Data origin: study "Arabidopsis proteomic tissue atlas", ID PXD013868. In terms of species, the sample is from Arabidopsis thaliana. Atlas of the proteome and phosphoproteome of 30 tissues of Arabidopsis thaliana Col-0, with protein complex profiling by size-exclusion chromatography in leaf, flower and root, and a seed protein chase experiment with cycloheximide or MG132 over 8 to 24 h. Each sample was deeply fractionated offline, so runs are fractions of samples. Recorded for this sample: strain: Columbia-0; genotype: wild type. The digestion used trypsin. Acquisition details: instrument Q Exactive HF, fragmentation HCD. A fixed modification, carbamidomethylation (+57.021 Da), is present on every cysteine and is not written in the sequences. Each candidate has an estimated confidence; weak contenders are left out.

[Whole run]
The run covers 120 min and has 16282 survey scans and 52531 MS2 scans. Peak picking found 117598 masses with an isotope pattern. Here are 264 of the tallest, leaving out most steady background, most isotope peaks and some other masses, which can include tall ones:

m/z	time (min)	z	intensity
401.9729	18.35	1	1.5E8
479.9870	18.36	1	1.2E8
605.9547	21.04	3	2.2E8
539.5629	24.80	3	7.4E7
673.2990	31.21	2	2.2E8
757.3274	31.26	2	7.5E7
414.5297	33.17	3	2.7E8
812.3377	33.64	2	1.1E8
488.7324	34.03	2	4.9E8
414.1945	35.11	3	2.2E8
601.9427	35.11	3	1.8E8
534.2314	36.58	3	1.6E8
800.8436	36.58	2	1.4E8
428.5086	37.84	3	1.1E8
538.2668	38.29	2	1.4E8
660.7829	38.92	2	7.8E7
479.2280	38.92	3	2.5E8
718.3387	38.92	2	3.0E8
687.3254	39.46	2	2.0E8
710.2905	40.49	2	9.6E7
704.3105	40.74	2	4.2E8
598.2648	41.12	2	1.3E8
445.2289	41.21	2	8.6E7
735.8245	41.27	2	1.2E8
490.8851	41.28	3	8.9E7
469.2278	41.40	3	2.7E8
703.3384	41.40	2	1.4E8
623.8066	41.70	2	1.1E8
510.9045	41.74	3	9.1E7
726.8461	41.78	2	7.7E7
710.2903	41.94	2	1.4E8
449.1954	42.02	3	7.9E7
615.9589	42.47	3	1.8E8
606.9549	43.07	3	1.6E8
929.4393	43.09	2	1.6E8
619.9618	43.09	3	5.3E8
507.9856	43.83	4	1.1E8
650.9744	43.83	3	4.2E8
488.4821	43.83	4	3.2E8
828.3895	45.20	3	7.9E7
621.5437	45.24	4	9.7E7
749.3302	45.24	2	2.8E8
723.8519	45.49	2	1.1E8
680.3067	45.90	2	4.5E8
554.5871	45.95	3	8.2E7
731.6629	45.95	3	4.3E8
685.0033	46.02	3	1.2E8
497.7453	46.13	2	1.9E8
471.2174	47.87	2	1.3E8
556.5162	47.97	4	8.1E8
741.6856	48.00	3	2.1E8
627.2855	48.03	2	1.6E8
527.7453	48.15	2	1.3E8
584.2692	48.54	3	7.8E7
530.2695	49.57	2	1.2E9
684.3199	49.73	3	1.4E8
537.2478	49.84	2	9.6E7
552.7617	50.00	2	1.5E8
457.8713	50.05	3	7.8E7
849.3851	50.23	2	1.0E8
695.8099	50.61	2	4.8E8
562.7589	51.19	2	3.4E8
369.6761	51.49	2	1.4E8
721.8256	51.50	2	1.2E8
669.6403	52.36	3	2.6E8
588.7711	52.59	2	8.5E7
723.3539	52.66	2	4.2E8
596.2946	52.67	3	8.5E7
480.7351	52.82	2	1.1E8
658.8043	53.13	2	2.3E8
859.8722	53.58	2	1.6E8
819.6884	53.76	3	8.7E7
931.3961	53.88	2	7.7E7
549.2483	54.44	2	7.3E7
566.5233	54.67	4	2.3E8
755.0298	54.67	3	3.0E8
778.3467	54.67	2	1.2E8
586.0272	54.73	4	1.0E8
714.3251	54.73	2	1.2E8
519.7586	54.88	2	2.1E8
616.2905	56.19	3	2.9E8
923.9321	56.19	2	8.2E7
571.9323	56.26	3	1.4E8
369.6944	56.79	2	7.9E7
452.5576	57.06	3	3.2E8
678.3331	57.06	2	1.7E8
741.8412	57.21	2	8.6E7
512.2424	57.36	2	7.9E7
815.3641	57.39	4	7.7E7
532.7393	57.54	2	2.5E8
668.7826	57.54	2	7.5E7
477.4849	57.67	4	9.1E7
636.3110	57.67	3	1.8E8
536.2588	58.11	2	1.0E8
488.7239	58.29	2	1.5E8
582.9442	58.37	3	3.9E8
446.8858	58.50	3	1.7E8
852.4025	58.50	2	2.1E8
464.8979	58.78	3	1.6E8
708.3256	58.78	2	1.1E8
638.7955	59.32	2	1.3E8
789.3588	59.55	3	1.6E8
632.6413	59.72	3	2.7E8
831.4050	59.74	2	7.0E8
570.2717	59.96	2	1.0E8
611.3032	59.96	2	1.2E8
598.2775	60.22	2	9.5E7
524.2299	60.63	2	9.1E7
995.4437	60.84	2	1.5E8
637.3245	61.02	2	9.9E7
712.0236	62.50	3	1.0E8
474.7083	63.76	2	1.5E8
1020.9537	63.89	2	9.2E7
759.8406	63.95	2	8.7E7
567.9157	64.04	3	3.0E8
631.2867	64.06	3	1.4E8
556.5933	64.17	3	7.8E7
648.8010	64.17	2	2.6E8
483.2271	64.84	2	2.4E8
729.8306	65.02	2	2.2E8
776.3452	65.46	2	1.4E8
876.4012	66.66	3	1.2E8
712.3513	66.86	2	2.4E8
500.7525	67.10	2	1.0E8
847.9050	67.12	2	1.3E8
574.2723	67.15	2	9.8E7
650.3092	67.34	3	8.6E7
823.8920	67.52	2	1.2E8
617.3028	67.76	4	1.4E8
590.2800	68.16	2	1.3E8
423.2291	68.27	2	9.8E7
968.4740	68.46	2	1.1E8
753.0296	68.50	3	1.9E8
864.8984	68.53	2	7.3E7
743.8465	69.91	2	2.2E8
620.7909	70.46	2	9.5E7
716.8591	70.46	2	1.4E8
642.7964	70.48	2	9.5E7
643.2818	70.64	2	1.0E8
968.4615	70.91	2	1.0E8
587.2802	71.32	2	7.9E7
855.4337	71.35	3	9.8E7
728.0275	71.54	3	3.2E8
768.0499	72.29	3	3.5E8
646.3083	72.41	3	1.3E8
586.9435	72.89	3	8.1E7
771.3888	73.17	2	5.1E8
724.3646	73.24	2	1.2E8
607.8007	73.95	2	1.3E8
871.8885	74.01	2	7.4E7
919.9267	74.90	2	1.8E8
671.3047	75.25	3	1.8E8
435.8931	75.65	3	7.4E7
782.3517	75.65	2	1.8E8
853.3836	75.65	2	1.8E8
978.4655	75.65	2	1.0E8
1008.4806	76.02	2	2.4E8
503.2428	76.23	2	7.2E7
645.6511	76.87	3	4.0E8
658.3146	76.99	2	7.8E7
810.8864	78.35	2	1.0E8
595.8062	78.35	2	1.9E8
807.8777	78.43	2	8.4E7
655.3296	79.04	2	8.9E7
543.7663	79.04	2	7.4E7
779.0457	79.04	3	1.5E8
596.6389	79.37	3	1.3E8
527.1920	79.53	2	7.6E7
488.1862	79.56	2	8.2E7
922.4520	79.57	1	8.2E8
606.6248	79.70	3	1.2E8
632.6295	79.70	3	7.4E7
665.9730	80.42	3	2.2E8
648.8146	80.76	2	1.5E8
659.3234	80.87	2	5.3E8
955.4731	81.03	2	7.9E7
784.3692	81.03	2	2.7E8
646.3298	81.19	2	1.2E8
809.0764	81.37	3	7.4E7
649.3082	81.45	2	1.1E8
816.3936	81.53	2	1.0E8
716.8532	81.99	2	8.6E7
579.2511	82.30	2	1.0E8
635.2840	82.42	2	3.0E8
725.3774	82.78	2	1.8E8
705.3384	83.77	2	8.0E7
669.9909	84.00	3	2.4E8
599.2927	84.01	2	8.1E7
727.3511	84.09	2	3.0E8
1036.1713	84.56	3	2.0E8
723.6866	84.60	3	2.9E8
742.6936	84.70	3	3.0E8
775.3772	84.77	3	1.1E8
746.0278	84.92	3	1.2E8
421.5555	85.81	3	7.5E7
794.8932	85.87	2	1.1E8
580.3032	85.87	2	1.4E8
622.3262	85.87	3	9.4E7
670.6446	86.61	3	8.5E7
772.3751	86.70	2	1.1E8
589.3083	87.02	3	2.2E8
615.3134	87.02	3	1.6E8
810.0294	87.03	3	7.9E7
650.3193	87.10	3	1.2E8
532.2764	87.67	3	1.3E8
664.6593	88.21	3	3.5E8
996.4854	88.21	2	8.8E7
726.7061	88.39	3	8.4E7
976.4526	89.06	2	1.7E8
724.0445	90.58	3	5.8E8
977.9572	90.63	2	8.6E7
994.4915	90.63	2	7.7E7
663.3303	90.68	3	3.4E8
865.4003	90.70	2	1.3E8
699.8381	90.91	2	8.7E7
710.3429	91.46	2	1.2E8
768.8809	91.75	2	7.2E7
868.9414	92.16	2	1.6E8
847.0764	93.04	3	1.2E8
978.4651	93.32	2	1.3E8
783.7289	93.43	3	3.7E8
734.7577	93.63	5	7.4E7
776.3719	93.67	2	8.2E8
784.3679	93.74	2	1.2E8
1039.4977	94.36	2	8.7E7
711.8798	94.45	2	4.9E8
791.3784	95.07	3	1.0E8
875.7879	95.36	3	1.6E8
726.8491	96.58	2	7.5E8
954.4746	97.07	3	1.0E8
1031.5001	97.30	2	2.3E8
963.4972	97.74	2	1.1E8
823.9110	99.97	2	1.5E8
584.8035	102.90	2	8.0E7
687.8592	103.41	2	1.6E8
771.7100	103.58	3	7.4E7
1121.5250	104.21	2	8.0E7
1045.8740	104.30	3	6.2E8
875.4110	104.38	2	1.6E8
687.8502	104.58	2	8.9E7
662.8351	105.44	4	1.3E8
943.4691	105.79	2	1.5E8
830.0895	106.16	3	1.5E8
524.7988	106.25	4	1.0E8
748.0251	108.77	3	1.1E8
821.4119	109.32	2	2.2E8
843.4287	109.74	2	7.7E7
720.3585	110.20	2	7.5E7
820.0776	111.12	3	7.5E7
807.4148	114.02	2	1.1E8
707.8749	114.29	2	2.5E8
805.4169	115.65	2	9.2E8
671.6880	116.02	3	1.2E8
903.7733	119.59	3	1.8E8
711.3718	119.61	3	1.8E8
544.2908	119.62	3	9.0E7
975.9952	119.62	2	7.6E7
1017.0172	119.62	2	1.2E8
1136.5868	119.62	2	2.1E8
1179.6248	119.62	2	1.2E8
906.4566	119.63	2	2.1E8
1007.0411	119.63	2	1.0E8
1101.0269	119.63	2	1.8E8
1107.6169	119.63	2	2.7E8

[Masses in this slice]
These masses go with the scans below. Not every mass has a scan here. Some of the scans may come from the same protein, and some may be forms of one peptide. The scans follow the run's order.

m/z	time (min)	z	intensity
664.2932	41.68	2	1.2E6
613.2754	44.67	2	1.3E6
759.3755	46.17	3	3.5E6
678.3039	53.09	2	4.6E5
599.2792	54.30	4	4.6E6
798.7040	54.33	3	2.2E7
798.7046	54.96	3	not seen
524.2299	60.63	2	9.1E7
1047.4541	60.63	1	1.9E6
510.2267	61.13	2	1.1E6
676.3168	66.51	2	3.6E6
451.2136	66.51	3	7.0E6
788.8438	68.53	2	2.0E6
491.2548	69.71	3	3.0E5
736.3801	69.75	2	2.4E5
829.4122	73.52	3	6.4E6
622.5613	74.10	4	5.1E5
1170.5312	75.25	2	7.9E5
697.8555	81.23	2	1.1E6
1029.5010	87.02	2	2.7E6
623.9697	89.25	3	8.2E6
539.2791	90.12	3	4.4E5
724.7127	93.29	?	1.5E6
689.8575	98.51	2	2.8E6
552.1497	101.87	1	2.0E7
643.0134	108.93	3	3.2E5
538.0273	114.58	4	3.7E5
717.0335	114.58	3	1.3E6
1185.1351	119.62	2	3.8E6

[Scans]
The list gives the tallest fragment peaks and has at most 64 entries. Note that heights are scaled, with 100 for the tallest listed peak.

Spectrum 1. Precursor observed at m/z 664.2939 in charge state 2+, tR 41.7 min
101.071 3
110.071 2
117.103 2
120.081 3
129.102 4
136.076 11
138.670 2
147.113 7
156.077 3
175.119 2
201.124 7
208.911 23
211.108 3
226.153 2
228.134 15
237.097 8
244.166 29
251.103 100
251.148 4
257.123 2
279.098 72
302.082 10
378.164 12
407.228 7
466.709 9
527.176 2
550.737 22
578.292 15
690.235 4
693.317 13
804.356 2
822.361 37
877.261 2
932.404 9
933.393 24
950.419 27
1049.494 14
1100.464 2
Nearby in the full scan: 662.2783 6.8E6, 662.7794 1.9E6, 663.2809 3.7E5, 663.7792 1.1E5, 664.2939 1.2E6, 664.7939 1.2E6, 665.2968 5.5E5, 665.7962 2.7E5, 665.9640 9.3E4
Match: DYVQEDGNYPK - confident, 99%
Annotated peaks:
ion	m/z
a(2)	251.103
b(2)	279.098
y(7)	822.361
y(2)	244.166
y(8)	950.419
y(8)-NH3	933.393
y(5)	578.292
VQ internal	228.134
y(9)	1049.494
y(6)	693.317
b(3)	378.164
Imm-Y	136.076
y(8)-H2O^2+	466.709
y(8)-H2O	932.404
y(3)	407.228
y(1)	147.113
y(1)-H2O	129.102
Imm-Q	101.071
y(7)-H2O	804.356
y(2)-H2O	226.153

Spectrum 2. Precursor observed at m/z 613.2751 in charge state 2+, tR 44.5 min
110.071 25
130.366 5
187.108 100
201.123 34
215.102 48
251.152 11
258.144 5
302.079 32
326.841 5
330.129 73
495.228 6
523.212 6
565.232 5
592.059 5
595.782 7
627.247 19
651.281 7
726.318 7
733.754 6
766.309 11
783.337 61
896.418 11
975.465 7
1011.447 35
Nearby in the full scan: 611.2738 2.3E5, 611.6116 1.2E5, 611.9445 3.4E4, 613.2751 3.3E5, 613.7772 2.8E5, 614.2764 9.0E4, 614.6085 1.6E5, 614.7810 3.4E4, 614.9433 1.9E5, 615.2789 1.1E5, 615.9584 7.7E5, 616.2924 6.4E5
Match: DVDIGVNDHGAN - probable, 90%
Annotated peaks:
ion	m/z
a(2)	187.108
b(3)	330.129
y(8)	783.337
b(2)	215.102
y(10)	1011.447
Imm-H	110.071
y(6)	627.247
y(9)	896.418
y(8)-NH3	766.309
y(7)	726.318

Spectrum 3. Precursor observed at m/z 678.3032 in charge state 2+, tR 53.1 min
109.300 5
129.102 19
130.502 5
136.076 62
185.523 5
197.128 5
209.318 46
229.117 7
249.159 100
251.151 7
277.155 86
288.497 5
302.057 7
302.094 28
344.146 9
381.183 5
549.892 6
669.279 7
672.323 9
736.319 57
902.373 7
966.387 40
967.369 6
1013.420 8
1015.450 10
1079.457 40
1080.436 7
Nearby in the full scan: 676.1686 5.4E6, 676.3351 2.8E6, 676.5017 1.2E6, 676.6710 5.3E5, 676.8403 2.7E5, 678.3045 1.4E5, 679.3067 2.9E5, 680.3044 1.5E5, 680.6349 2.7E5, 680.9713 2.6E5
Match: LYIDDPEEM[Oxidation]SK - probable, 90%
Annotated peaks:
ion	m/z
a(2)	249.159
b(2)	277.155
Imm-Y	136.076
y(6)	736.319
y(9)	1079.457
y(1)-H2O	129.102
y(6)-CH4SO	672.323
IDD internal	344.146
y(8)-CH4SO	902.373
ID internal	229.117
y(3)	381.183

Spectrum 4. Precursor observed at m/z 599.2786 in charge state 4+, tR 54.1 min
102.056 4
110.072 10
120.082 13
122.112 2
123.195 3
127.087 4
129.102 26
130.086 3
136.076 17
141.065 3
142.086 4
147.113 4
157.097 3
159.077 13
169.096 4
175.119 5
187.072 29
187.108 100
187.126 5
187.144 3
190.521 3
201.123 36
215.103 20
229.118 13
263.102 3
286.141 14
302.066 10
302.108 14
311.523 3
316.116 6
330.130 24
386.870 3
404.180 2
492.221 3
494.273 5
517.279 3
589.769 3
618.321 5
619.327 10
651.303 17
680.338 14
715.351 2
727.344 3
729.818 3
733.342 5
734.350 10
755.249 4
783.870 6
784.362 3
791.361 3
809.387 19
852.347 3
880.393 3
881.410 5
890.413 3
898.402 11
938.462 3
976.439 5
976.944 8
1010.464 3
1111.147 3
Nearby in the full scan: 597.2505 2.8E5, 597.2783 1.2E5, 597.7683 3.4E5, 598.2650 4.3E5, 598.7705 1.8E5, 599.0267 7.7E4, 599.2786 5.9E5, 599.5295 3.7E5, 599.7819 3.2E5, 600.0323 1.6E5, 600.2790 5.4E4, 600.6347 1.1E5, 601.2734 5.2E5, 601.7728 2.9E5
Match: DVDIGVNDHGANSYKEGEVYGR - confident, 99%
Annotated peaks:
ion	m/z
a(2)	187.108
DI-CO internal	201.123
EG internal	187.072
GV-CO internal	129.102
b(3)	330.130
b(2)	215.103
y(7)	809.387
Imm-Y	136.076
y(11)^2+	651.303
DIG internal	286.141
y(6)	680.338
DI internal	229.118
EG-CO internal	159.077
y(16)^2+	898.402
Imm-H	110.072
y(18)^2+ M+1	976.944
y(14)^2+	783.870
EGE internal	316.116
y(1)	175.119
y(18)^2+	976.439
y(4)	494.273
Imm-E	102.056
y(20)^3+	727.344
b(15)-H2O^2+	784.362
y(7)-H2O	791.361
GV internal	157.097
y(13)^2+	715.351

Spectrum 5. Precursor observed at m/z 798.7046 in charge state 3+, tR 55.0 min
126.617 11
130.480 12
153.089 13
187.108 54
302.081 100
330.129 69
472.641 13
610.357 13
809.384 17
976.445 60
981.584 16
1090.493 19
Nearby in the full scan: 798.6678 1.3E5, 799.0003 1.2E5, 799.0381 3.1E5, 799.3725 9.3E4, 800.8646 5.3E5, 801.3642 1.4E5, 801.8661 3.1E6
The same neutral mass as scan 4, in a different charge state. Recurring here: scan 4's b(3), y(7) and y(18)^2+.
Match: DVDIGVNDHGANSYKEGEVYGR - possible, 60%
Annotated peaks:
ion	m/z
b(3)	330.129
y(18)^2+	976.445
a(2)	187.108
y(20)^2+	1090.493
y(7)	809.384

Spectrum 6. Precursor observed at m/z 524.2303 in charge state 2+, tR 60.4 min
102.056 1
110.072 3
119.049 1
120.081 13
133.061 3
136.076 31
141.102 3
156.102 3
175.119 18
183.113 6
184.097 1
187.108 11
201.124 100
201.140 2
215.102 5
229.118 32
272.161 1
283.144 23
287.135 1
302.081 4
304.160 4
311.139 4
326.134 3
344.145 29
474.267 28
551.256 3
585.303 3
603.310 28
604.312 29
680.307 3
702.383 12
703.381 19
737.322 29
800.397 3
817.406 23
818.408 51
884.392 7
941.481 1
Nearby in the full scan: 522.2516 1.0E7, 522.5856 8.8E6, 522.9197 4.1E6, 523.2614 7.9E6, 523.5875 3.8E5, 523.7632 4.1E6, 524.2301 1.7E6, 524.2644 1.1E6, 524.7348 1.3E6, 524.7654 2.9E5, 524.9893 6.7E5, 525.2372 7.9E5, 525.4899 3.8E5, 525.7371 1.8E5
Match: YFGENFDR - confident, 99%
Annotated peaks:
ion	m/z
Imm-Y	136.076
y(6)	737.322
a(2)	283.144
y(1)	175.119
Imm-F	120.081
y(7)	884.392
b(2)	311.139
y(4)	551.256
y(5)	680.307
Imm-E	102.056

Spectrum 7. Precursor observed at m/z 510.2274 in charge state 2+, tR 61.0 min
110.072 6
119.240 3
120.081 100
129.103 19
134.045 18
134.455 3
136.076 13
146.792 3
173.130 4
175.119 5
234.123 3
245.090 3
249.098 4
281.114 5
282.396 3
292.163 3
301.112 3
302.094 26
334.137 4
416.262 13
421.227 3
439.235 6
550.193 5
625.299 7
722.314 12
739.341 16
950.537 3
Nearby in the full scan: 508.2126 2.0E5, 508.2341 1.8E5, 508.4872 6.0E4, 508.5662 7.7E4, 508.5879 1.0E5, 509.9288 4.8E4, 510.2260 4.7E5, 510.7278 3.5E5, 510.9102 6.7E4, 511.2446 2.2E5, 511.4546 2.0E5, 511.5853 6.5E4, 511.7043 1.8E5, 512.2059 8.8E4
Match: KYFGENFD - confident, 99%
Annotated peaks:
ion	m/z
Imm-F	120.081
y(1)	134.045
b(6)	739.341
Imm-Y	136.076
b(6)-NH3	722.314
b(5)	625.299
b(3)	439.235
y(2)	281.114
b(2)	292.163
b(3)-H2O	421.227

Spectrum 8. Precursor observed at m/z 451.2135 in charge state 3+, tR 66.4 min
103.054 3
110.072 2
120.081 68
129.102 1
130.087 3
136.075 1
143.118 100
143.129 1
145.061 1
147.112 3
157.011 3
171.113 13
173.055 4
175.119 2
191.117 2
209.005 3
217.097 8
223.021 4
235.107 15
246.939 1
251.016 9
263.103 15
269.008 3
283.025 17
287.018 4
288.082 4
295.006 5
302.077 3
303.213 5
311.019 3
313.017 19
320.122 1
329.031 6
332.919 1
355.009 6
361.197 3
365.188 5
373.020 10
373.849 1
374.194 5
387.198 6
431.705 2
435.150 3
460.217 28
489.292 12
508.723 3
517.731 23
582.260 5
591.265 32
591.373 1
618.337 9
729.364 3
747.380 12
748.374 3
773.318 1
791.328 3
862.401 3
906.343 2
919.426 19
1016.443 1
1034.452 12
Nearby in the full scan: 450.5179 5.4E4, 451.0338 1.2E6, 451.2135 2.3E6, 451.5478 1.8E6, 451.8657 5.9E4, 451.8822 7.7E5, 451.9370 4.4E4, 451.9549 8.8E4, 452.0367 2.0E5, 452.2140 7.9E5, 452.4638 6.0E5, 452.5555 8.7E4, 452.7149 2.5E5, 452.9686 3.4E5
Match: GIFDGDEEWRK - confident, 99%
Annotated peaks:
ion	m/z
a(2)	143.118
Imm-F	120.081
y(9)^2+	591.265
y(7)^2+	460.217
y(8)^2+	517.731
y(7)	919.426
FD internal	263.103
FD-CO internal	235.107
b(2)	171.113
y(8)	1034.452
y(3)	489.292
y(5)	747.380
y(4)	618.337
y(5)-H2O^2+	365.188
y(9)-H2O^2+	582.260
y(2)	303.213
y(5)^2+	374.194
DGD internal	288.082
DG internal	173.055
FDGD internal	435.150
y(6)	862.401
y(1)	147.112
y(8)-H2O^2+	508.723
y(5)-H2O	729.364
y(1)-NH3	130.087
y(6)^2+	431.705
y(8)-H2O	1016.443
FDG internal	320.122
y(1)-H2O	129.102
DG-CO internal	145.061

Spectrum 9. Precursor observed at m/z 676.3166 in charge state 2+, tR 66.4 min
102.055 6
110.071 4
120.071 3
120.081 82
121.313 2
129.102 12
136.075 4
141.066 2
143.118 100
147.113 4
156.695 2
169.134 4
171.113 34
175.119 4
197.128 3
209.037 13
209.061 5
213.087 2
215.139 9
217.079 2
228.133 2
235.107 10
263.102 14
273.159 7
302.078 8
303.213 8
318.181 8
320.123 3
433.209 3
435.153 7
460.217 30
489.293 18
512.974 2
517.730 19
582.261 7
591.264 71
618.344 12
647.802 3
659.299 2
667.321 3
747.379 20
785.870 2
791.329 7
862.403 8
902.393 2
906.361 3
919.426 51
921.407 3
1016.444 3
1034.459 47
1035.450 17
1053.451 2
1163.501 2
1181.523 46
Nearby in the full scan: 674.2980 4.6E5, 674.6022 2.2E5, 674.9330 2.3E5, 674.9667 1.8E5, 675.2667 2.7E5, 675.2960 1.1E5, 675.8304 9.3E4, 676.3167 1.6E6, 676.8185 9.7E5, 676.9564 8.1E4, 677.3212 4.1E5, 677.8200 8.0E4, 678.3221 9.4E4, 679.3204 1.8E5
Same neutral mass as scan 8, at another charge and at about the same time. Shared peaks include that scan's y(3), y(5), y(6), y(7), y(7)^2+, y(8), y(8)^2+ and y(9)^2+.
Match: GIFDGDEEWRK - confident, 99%
Annotated peaks:
ion	m/z
a(2)	143.118
Imm-F	120.081
y(9)^2+	591.264
y(7)	919.426
y(8)	1034.459
y(9)	1181.523
b(2)	171.113
y(7)^2+	460.217
y(5)	747.379
y(8)^2+	517.730
y(3)	489.293
FD internal	263.102
y(1)-H2O	129.102
FD-CO internal	235.107
y(6)	862.403
y(2)	303.213
b(3)	318.181
y(9)-H2O^2+	582.261
FDGD internal	435.153
Imm-E	102.055
y(1)	147.113
FDG internal	320.123
y(10)^2+	647.802
b(4)	433.209
y(8)-H2O	1016.444
y(9)-H2O	1163.501
y(7)-NH3	902.393

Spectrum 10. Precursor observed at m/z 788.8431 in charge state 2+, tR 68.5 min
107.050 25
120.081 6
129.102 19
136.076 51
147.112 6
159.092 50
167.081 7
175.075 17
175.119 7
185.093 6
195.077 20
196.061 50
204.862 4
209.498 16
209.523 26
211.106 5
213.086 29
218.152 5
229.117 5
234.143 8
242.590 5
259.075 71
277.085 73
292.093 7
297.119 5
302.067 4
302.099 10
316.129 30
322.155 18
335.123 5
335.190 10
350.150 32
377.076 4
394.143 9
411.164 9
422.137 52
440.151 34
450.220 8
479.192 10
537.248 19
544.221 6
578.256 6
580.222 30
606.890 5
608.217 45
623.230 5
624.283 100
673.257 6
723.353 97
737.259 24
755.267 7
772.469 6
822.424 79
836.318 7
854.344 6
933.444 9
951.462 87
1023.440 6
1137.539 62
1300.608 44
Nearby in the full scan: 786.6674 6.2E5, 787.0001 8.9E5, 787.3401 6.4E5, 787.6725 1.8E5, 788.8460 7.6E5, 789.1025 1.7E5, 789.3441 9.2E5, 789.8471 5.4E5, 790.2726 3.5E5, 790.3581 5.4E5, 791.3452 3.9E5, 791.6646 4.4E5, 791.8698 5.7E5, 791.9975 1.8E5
Match: EM[Oxidation]YWEVVSSDTSK - confident, 99%
Annotated peaks:
ion	m/z
y(6)	624.283
y(7)	723.353
y(9)	951.462
y(8)	822.424
b(2)	277.085
b(2)-H2O	259.075
y(10)	1137.539
b(3)-H2O	422.137
Imm-Y	136.076
Imm-W	159.092
b(4)-H2O	608.217
y(11)	1300.608
b(3)	440.151
YW internal	350.150
WE internal	316.129
b(2)-CH4SO	213.086
b(5)-H2O	737.259
y(1)-H2O	129.102
y(5)	537.248
YW-CO internal	322.155
y(3)	335.190
YWE internal	479.192
y(9)-H2O	933.444
y(4)	450.220
y(2)	234.143
b(5)	755.267
b(6)-H2O	836.318
y(1)	147.112
b(6)	854.344
EV internal	229.117
EV-H2O internal	211.106

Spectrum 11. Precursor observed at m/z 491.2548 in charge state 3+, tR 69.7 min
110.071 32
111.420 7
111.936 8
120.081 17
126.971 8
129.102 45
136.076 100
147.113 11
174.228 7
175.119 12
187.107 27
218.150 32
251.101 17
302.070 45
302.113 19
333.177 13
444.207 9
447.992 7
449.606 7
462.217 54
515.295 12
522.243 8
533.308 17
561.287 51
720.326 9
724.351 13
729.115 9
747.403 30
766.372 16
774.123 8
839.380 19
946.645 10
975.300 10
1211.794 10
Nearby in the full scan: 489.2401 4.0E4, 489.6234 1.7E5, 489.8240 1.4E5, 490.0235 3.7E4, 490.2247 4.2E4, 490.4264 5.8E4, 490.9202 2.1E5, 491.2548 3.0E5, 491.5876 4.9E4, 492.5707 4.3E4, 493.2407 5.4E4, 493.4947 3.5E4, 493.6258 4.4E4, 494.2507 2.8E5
Match: KFGLSVDYVEDAK isolated at M+1 - confident, 99%
Annotated peaks:
ion	m/z
Imm-Y	136.076
y(4)	462.217
y(5)	561.287
y(1)-H2O	129.102
y(2)	218.150
b(7)	747.403
SV internal	187.107
y(7)	839.380
Imm-F	120.081
b(5)	533.308
y(3)	333.177
y(6)	724.351
b(5)-H2O	515.295
y(1)	147.113
y(4)-H2O	444.207

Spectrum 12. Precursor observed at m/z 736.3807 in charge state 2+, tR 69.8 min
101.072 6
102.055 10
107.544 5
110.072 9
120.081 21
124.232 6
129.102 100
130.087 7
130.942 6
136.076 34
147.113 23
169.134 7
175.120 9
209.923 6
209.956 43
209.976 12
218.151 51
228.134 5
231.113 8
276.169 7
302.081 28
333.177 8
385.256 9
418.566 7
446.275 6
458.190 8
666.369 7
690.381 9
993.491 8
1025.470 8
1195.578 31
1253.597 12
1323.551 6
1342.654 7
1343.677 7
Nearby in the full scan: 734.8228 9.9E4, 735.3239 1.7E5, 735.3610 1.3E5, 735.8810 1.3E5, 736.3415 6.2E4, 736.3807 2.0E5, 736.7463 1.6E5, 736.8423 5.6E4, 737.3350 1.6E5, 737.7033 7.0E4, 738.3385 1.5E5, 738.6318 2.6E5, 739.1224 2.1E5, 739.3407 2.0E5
Match: KFGLSVDYVEDAK isolated at M+1 - confident, 99%
Annotated peaks:
ion	m/z
y(1)-H2O	129.102
y(2)	218.151
Imm-Y	136.076
y(11)	1195.578
y(1)	147.113
Imm-F	120.081
b(11)	1253.597
Imm-E	102.055
y(9)	1025.470
y(3)	333.177
y(1)-NH3	130.087
y(12)	1342.654
b(2)	276.169
b(4)	446.275

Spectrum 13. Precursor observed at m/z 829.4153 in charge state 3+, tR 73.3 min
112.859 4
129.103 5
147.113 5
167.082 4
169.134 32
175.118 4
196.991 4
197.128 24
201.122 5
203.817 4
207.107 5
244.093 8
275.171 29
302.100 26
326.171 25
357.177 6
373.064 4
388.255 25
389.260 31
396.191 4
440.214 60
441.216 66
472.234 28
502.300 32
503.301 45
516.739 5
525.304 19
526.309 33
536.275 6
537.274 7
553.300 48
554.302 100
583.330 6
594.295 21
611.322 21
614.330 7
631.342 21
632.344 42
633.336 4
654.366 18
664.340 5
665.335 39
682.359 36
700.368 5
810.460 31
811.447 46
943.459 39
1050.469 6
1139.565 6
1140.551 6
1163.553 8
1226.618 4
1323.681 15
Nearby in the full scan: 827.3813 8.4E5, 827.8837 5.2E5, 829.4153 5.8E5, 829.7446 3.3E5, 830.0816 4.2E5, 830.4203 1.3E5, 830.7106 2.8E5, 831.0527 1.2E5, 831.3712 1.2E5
Match: VDEKVDYSNLPSPVPYEELHR - probable, 90%
Annotated peaks:
ion	m/z
y(4)	554.302
b(5)-H2O	553.300
y(7)	943.459
y(5)-H2O	665.335
b(4)	472.234
b(10)	1163.553
y(4)-NH3	537.274
b(9)	1050.469
y(10)	1226.618
y(1)	175.118

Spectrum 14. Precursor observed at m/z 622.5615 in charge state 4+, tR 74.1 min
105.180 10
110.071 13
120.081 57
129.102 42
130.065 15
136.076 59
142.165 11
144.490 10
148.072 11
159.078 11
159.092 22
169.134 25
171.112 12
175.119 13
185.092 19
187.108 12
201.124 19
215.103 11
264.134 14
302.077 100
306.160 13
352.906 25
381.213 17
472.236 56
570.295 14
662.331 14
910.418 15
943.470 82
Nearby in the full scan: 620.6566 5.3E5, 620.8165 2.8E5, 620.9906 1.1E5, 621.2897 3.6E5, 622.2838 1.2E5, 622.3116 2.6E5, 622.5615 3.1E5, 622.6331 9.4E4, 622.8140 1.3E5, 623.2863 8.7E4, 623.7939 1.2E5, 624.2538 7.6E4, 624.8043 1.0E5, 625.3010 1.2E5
Match: VDEKVDYSNLPSPVPYEELHR isolated at M+1 - probable, 90%
Annotated peaks:
ion	m/z
y(7)	943.470
Imm-Y	136.076
b(4)	472.236
PSPV internal	381.213
y(9)^2+	570.295
y(11)^2+	662.331
Imm-H	110.071
y(1)	175.119
a(2)	187.108
b(2)	215.103

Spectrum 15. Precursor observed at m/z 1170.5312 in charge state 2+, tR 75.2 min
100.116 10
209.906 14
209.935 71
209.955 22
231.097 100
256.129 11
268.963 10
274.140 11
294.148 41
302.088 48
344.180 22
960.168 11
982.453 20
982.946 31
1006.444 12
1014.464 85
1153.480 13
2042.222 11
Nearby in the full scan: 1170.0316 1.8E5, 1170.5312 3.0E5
Match: no reliable match

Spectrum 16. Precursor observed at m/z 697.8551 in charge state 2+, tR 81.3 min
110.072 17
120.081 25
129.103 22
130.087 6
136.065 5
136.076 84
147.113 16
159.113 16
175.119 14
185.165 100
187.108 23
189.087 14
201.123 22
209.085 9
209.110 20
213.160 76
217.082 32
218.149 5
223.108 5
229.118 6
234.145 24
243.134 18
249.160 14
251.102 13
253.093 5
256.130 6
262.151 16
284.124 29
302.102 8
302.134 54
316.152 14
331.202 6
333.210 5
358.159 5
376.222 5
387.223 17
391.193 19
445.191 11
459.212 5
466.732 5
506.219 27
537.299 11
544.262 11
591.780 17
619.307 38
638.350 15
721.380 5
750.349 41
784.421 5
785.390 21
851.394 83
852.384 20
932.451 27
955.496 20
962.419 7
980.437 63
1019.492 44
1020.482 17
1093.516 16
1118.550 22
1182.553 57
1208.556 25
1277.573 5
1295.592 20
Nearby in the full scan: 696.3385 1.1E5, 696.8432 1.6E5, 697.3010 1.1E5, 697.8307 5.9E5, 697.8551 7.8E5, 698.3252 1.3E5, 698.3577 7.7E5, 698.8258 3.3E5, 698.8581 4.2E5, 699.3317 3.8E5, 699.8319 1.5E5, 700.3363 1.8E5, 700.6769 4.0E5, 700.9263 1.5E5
Match: VLYSFM[Oxidation]TGFVSK - confident, 99%
Annotated peaks:
ion	m/z
a(2)	185.165
Imm-Y	136.076
b(2)	213.160
y(10)	1182.553
y(9)	1019.492
y(8)	932.451
Imm-F	120.081
y(2)	234.145
y(1)-H2O	129.103
y(10)-CH4SO	1118.550
y(7)	785.390
y(9)-CH4SO	955.496
y(10)^2+	591.780
y(1)	147.113
y(6)	638.350
y(5)	537.299
y(1)-NH3	130.087
b(3)	376.222
y(8)^2+	466.732
y(3)	333.210
Probable second peptide in the scan: VSDLETMLDESR/2 at m/z 697.83, with y(1) 175.119, b(2) 187.108, y(2) 262.151, b(3) 302.134, y(3) 391.193, y(4) 506.219, b(5) 544.262, y(5) 619.307, y(6) 750.349, y(7) 851.394, y(8) 980.437, y(9) 1093.516

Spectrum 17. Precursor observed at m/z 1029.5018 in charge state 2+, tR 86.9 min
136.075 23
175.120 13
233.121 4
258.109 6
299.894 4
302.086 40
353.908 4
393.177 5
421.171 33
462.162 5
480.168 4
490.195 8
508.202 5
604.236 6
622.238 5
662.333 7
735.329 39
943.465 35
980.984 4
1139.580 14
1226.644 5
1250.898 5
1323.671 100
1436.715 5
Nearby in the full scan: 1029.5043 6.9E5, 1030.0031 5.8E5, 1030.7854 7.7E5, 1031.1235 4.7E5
Compared with scan 13, this peptide measures about 428.24 Da lighter. Recurring here: that scan's y(1) and y(7). Shifted by that mass: scan 13's b(9) to 622.238 (b(5) here), b(10) to 735.329 (b(6) here).
Match: [Carbamyl]-VDYSNLPSPVPYEELHR - probable, 90%
Annotated peaks:
ion	m/z
y(11)	1323.671
b(6)	735.329
y(7)	943.465
b(3)	421.171
Imm-Y	136.075
y(9)	1139.580
y(1)	175.120
b(4)-H2O	490.195
y(11)^2+	662.333
b(5)-H2O	604.236
b(2)	258.109
b(4)	508.202
a(3)	393.177
b(5)	622.238
DYSN internal	480.168

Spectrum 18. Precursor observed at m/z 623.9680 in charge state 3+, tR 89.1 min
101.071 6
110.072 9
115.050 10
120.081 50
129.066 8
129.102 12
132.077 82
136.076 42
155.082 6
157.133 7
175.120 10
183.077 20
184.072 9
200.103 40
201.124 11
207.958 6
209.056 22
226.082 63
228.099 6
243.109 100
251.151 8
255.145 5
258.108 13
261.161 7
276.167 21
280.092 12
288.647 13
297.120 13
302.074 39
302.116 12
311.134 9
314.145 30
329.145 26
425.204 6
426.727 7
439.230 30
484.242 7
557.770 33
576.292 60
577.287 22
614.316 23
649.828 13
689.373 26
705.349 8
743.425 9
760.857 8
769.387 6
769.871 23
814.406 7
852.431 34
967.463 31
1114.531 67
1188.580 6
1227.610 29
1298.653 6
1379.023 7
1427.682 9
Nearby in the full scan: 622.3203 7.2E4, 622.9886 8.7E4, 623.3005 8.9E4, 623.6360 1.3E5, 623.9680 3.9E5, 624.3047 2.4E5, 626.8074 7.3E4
Match: NQAQEALFDYLHYTR isolated at M+1 - confident, 98%
Annotated peaks:
ion	m/z
b(2)	243.109
y(8)	1114.531
b(2)-NH3	226.082
y(4)	576.292
Imm-F	120.081
Imm-Y	136.076
QA internal	200.103
y(6)	852.431
y(8)^2+	557.770
y(7)	967.463
y(3)	439.230
b(3)	314.145
y(9)	1227.610
y(5)	689.373
AQE internal	329.145
y(9)^2+	614.316
y(12)-NH3^2+	769.871
y(2)	276.167
y(4)^2+	288.647
y(10)^2+	649.828
b(3)-NH3	297.120
QE internal	258.108
y(1)	175.120
y(11)	1427.682
Imm-H	110.072
AQE-H2O internal	311.134
y(11)-H2O^2+	705.349
LH internal	251.151
y(6)^2+	426.727
y(7)^2+	484.242
LF internal	261.161
y(10)	1298.653
y(12)-H2O^2+	769.387
Imm-Q	101.071

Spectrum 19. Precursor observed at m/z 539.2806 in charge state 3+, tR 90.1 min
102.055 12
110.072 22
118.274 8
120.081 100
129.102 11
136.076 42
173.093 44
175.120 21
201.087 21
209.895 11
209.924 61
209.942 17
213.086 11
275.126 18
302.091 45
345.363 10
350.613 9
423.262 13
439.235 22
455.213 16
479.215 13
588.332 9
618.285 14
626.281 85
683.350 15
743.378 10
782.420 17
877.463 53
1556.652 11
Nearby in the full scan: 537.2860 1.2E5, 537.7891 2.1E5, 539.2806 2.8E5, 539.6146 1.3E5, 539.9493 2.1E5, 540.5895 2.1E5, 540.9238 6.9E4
Match: HHGFFIPDIEYLK - probable, 90%
Annotated peaks:
ion	m/z
Imm-F	120.081
b(5)	626.281
y(7)	877.463
Imm-Y	136.076
y(7)^2+	439.235
Imm-H	110.072
b(2)	275.126
PDIE internal	455.213
b(4)	479.215
y(3)	423.262
Imm-E	102.055
y(1)-H2O	129.102
PD internal	213.086

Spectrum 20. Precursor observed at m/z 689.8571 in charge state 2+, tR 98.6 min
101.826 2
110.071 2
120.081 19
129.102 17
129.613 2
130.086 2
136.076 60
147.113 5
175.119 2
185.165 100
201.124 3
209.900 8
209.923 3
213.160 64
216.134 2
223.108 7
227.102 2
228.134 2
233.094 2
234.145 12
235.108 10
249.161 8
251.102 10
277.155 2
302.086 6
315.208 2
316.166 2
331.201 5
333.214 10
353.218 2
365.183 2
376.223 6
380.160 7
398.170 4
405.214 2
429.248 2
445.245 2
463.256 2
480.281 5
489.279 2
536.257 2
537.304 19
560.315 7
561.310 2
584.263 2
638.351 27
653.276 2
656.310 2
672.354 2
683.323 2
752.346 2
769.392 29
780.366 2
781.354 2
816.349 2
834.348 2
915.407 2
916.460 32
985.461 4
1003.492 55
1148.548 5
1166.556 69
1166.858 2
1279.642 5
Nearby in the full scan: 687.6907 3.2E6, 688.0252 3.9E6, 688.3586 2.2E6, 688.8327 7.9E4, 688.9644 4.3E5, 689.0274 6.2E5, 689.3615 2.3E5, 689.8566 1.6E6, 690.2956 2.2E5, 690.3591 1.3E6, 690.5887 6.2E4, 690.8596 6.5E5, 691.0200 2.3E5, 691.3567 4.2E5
Relative to scan 16, the neutral mass is about 16.00 Da lighter. The peaks in common include scan 16's b(2), b(3), y(1), y(2), y(3), y(5) and y(6). Moved by the same mass: scan 16's y(7) to 769.392, y(8) to 916.460, y(9) to 1003.492, y(10) to 1166.556.
Match: VLYSFMTGFVSK - confident, 99%
Annotated peaks:
ion	m/z
a(2)	185.165
y(10)	1166.556
b(2)	213.160
Imm-Y	136.076
y(9)	1003.492
y(8)	916.460
y(7)	769.392
y(6)	638.351
Imm-F	120.081
y(5)	537.304
y(1)-H2O	129.102
y(2)	234.145
y(3)	333.214
YS internal	251.102
SF internal	235.108
LY-CO internal	249.161
YS-CO internal	223.108
YSF-H2O internal	380.160
b(3)	376.223
y(1)	147.113
y(11)	1279.642
y(4)	480.281
y(10)-H2O	1148.548
YSF internal	398.170
y(2)-H2O	216.134
b(4)	463.256
b(4)-H2O	445.245
y(1)-NH3	130.086
LY internal	277.155
TGFV internal	405.214
MT internal	233.094

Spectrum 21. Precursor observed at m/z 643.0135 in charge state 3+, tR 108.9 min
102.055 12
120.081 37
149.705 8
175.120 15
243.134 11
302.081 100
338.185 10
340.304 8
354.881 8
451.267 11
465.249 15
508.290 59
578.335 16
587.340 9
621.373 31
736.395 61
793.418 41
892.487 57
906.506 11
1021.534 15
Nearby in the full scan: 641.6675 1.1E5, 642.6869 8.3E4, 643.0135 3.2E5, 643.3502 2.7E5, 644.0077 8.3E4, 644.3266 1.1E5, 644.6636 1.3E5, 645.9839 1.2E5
Match: N[Deamidated]LHVLSQLEGVDLGIYR - probable, 95%
Annotated peaks:
ion	m/z
y(6)	736.395
y(4)	508.290
y(8)	892.487
b(7)	793.418
y(5)	621.373
b(5)	578.335
y(1)	175.120
b(4)	465.249
y(9)	1021.534
Imm-E	102.055
LE internal	243.134
y(3)	451.267
b(8)	906.506
y(2)	338.185

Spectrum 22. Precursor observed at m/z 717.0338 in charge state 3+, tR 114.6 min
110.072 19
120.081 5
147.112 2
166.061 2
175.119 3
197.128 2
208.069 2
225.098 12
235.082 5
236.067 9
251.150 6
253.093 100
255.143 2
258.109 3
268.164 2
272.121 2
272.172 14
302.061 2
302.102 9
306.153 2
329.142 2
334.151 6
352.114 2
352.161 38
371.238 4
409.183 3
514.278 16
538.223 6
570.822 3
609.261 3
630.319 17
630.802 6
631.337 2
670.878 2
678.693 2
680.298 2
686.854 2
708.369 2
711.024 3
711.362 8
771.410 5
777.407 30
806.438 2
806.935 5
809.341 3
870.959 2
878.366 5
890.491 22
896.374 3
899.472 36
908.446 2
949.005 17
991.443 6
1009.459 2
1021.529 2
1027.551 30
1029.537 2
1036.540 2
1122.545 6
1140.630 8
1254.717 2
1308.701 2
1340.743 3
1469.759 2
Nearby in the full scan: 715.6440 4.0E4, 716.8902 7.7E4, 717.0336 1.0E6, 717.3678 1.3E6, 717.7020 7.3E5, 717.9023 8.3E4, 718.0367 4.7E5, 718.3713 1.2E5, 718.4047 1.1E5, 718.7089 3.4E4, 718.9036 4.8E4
Match: DHVGEAAESLIHLFCVVPR - confident, 99%
Annotated peaks:
ion	m/z
b(2)	253.093
b(3)	352.161
y(16)^2+	899.472
y(6)	777.407
y(8)	1027.551
y(7)	890.491
Imm-H	110.072
y(17)^2+	949.005
y(8)^2+	514.278
y(2)	272.172
a(2)	225.098
y(9)	1140.630
parent-NH3^3+	711.362
b(3)-H2O	334.151
b(5)	538.223
IH internal	251.150
b(10)-H2O	991.443
b(11)	1122.545
Imm-F	120.081
b(2)-H2O	235.082
b(9)-H2O	878.366
y(3)	371.238
b(9)	896.374
y(11)	1340.743
GEA internal	258.109
b(4)	409.183
b(6)	609.261
y(1)	175.119
parent-H2O^3+	711.024
b(8)	809.341
y(9)^2+	570.822
b(10)	1009.459
y(14)^2+	806.438
b(13)^2+	686.854
y(18)^3+	678.693
y(2)-NH3	255.143
y(15)^2+	870.959
y(11)^2+	670.878
VP internal	197.128
b(7)	680.298

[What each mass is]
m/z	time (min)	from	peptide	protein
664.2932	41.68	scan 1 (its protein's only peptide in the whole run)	DYVQEDGNYPK	cytokinin dehydrogenase (A0A7G2F1W9) (rests on one peptide)
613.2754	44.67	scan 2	DVDIGVNDHGAN	At4g20830
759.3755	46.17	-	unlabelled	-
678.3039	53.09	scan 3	LYIDDPEEM[Oxidation]SK	VPS35C
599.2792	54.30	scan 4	DVDIGVNDHGANSYKEGEVYGR	At4g20830
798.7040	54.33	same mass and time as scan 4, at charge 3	DVDIGVNDHGANSYKEGEVYGR	At4g20830
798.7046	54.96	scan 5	DVDIGVNDHGANSYKEGEVYGR (uncertain)	At4g20830, if the peptide is right
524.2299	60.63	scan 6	YFGENFDR	At4g20830 (or a close relative)
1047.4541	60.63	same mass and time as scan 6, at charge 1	YFGENFDR	At4g20830 (or a close relative)
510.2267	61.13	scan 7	KYFGENFD	At4g20830 (or a close relative)
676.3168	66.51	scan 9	GIFDGDEEWRK	Serine/threonine-protein phosphatase (A0A7G2EP35)
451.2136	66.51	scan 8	GIFDGDEEWRK	Serine/threonine-protein phosphatase (A0A7G2EP35)
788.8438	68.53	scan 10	EM[Oxidation]YWEVVSSDTSK	Serine/threonine-protein phosphatase (A0A7G2EP35)
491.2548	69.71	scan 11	KFGLSVDYVEDAK isolated at M+1	At4g20830
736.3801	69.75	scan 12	KFGLSVDYVEDAK isolated at M+1	At4g20830
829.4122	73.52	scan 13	VDEKVDYSNLPSPVPYEELHR	Serine/threonine-protein phosphatase (A0A7G2EP35)
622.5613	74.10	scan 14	VDEKVDYSNLPSPVPYEELHR isolated at M+1	Serine/threonine-protein phosphatase (A0A7G2EP35)
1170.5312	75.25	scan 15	unlabelled	-
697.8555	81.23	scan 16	VLYSFM[Oxidation]TGFVSK	At4g20830 (or a close relative)
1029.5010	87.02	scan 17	[Carbamyl]-VDYSNLPSPVPYEELHR	Serine/threonine-protein phosphatase (A0A7G2EP35)
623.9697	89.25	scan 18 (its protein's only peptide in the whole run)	NQAQEALFDYLHYTR isolated at M+1	MTERF26 (rests on one peptide)
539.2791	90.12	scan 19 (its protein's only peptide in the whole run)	HHGFFIPDIEYLK	REIL1 (rests on one peptide)
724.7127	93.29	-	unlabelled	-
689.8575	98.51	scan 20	VLYSFMTGFVSK	At4g20830 (or a close relative)
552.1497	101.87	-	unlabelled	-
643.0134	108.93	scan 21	N[Deamidated]LHVLSQLEGVDLGIYR	VPS35C
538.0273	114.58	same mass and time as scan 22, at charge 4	DHVGEAAESLIHLFCVVPR	Serine/threonine-protein phosphatase (A0A7G2EP35)
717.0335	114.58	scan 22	DHVGEAAESLIHLFCVVPR	Serine/threonine-protein phosphatase (A0A7G2EP35)
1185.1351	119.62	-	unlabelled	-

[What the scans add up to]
- Scans 2, 4, 6, 7, 11, 12, 16 and 20: 6 peptides of Berberine bridge enzyme-like 19 (At4g20830, Q9SVG4). These scans cover residues 202-214, 461-472 and 483-513 of its 570 residues. 3 of the peptides could also come from a close relative. Scan 5 may belong here too.
- Scans 3 and 21: 2 peptides of Vacuolar protein sorting-associated protein 35C (VPS35C, A8R7K9). These scans cover residues 216-232 and 489-499 of its 790 residues.
- Scans 8, 9, 10, 13, 14, 17 and 22: 5 peptides of Serine/threonine-protein phosphatase (AT9943_LOCUS11533, A0A7G2EP35). These scans cover residues 504-522, 557-567, 714-726 and 867-887 of its 1150 residues.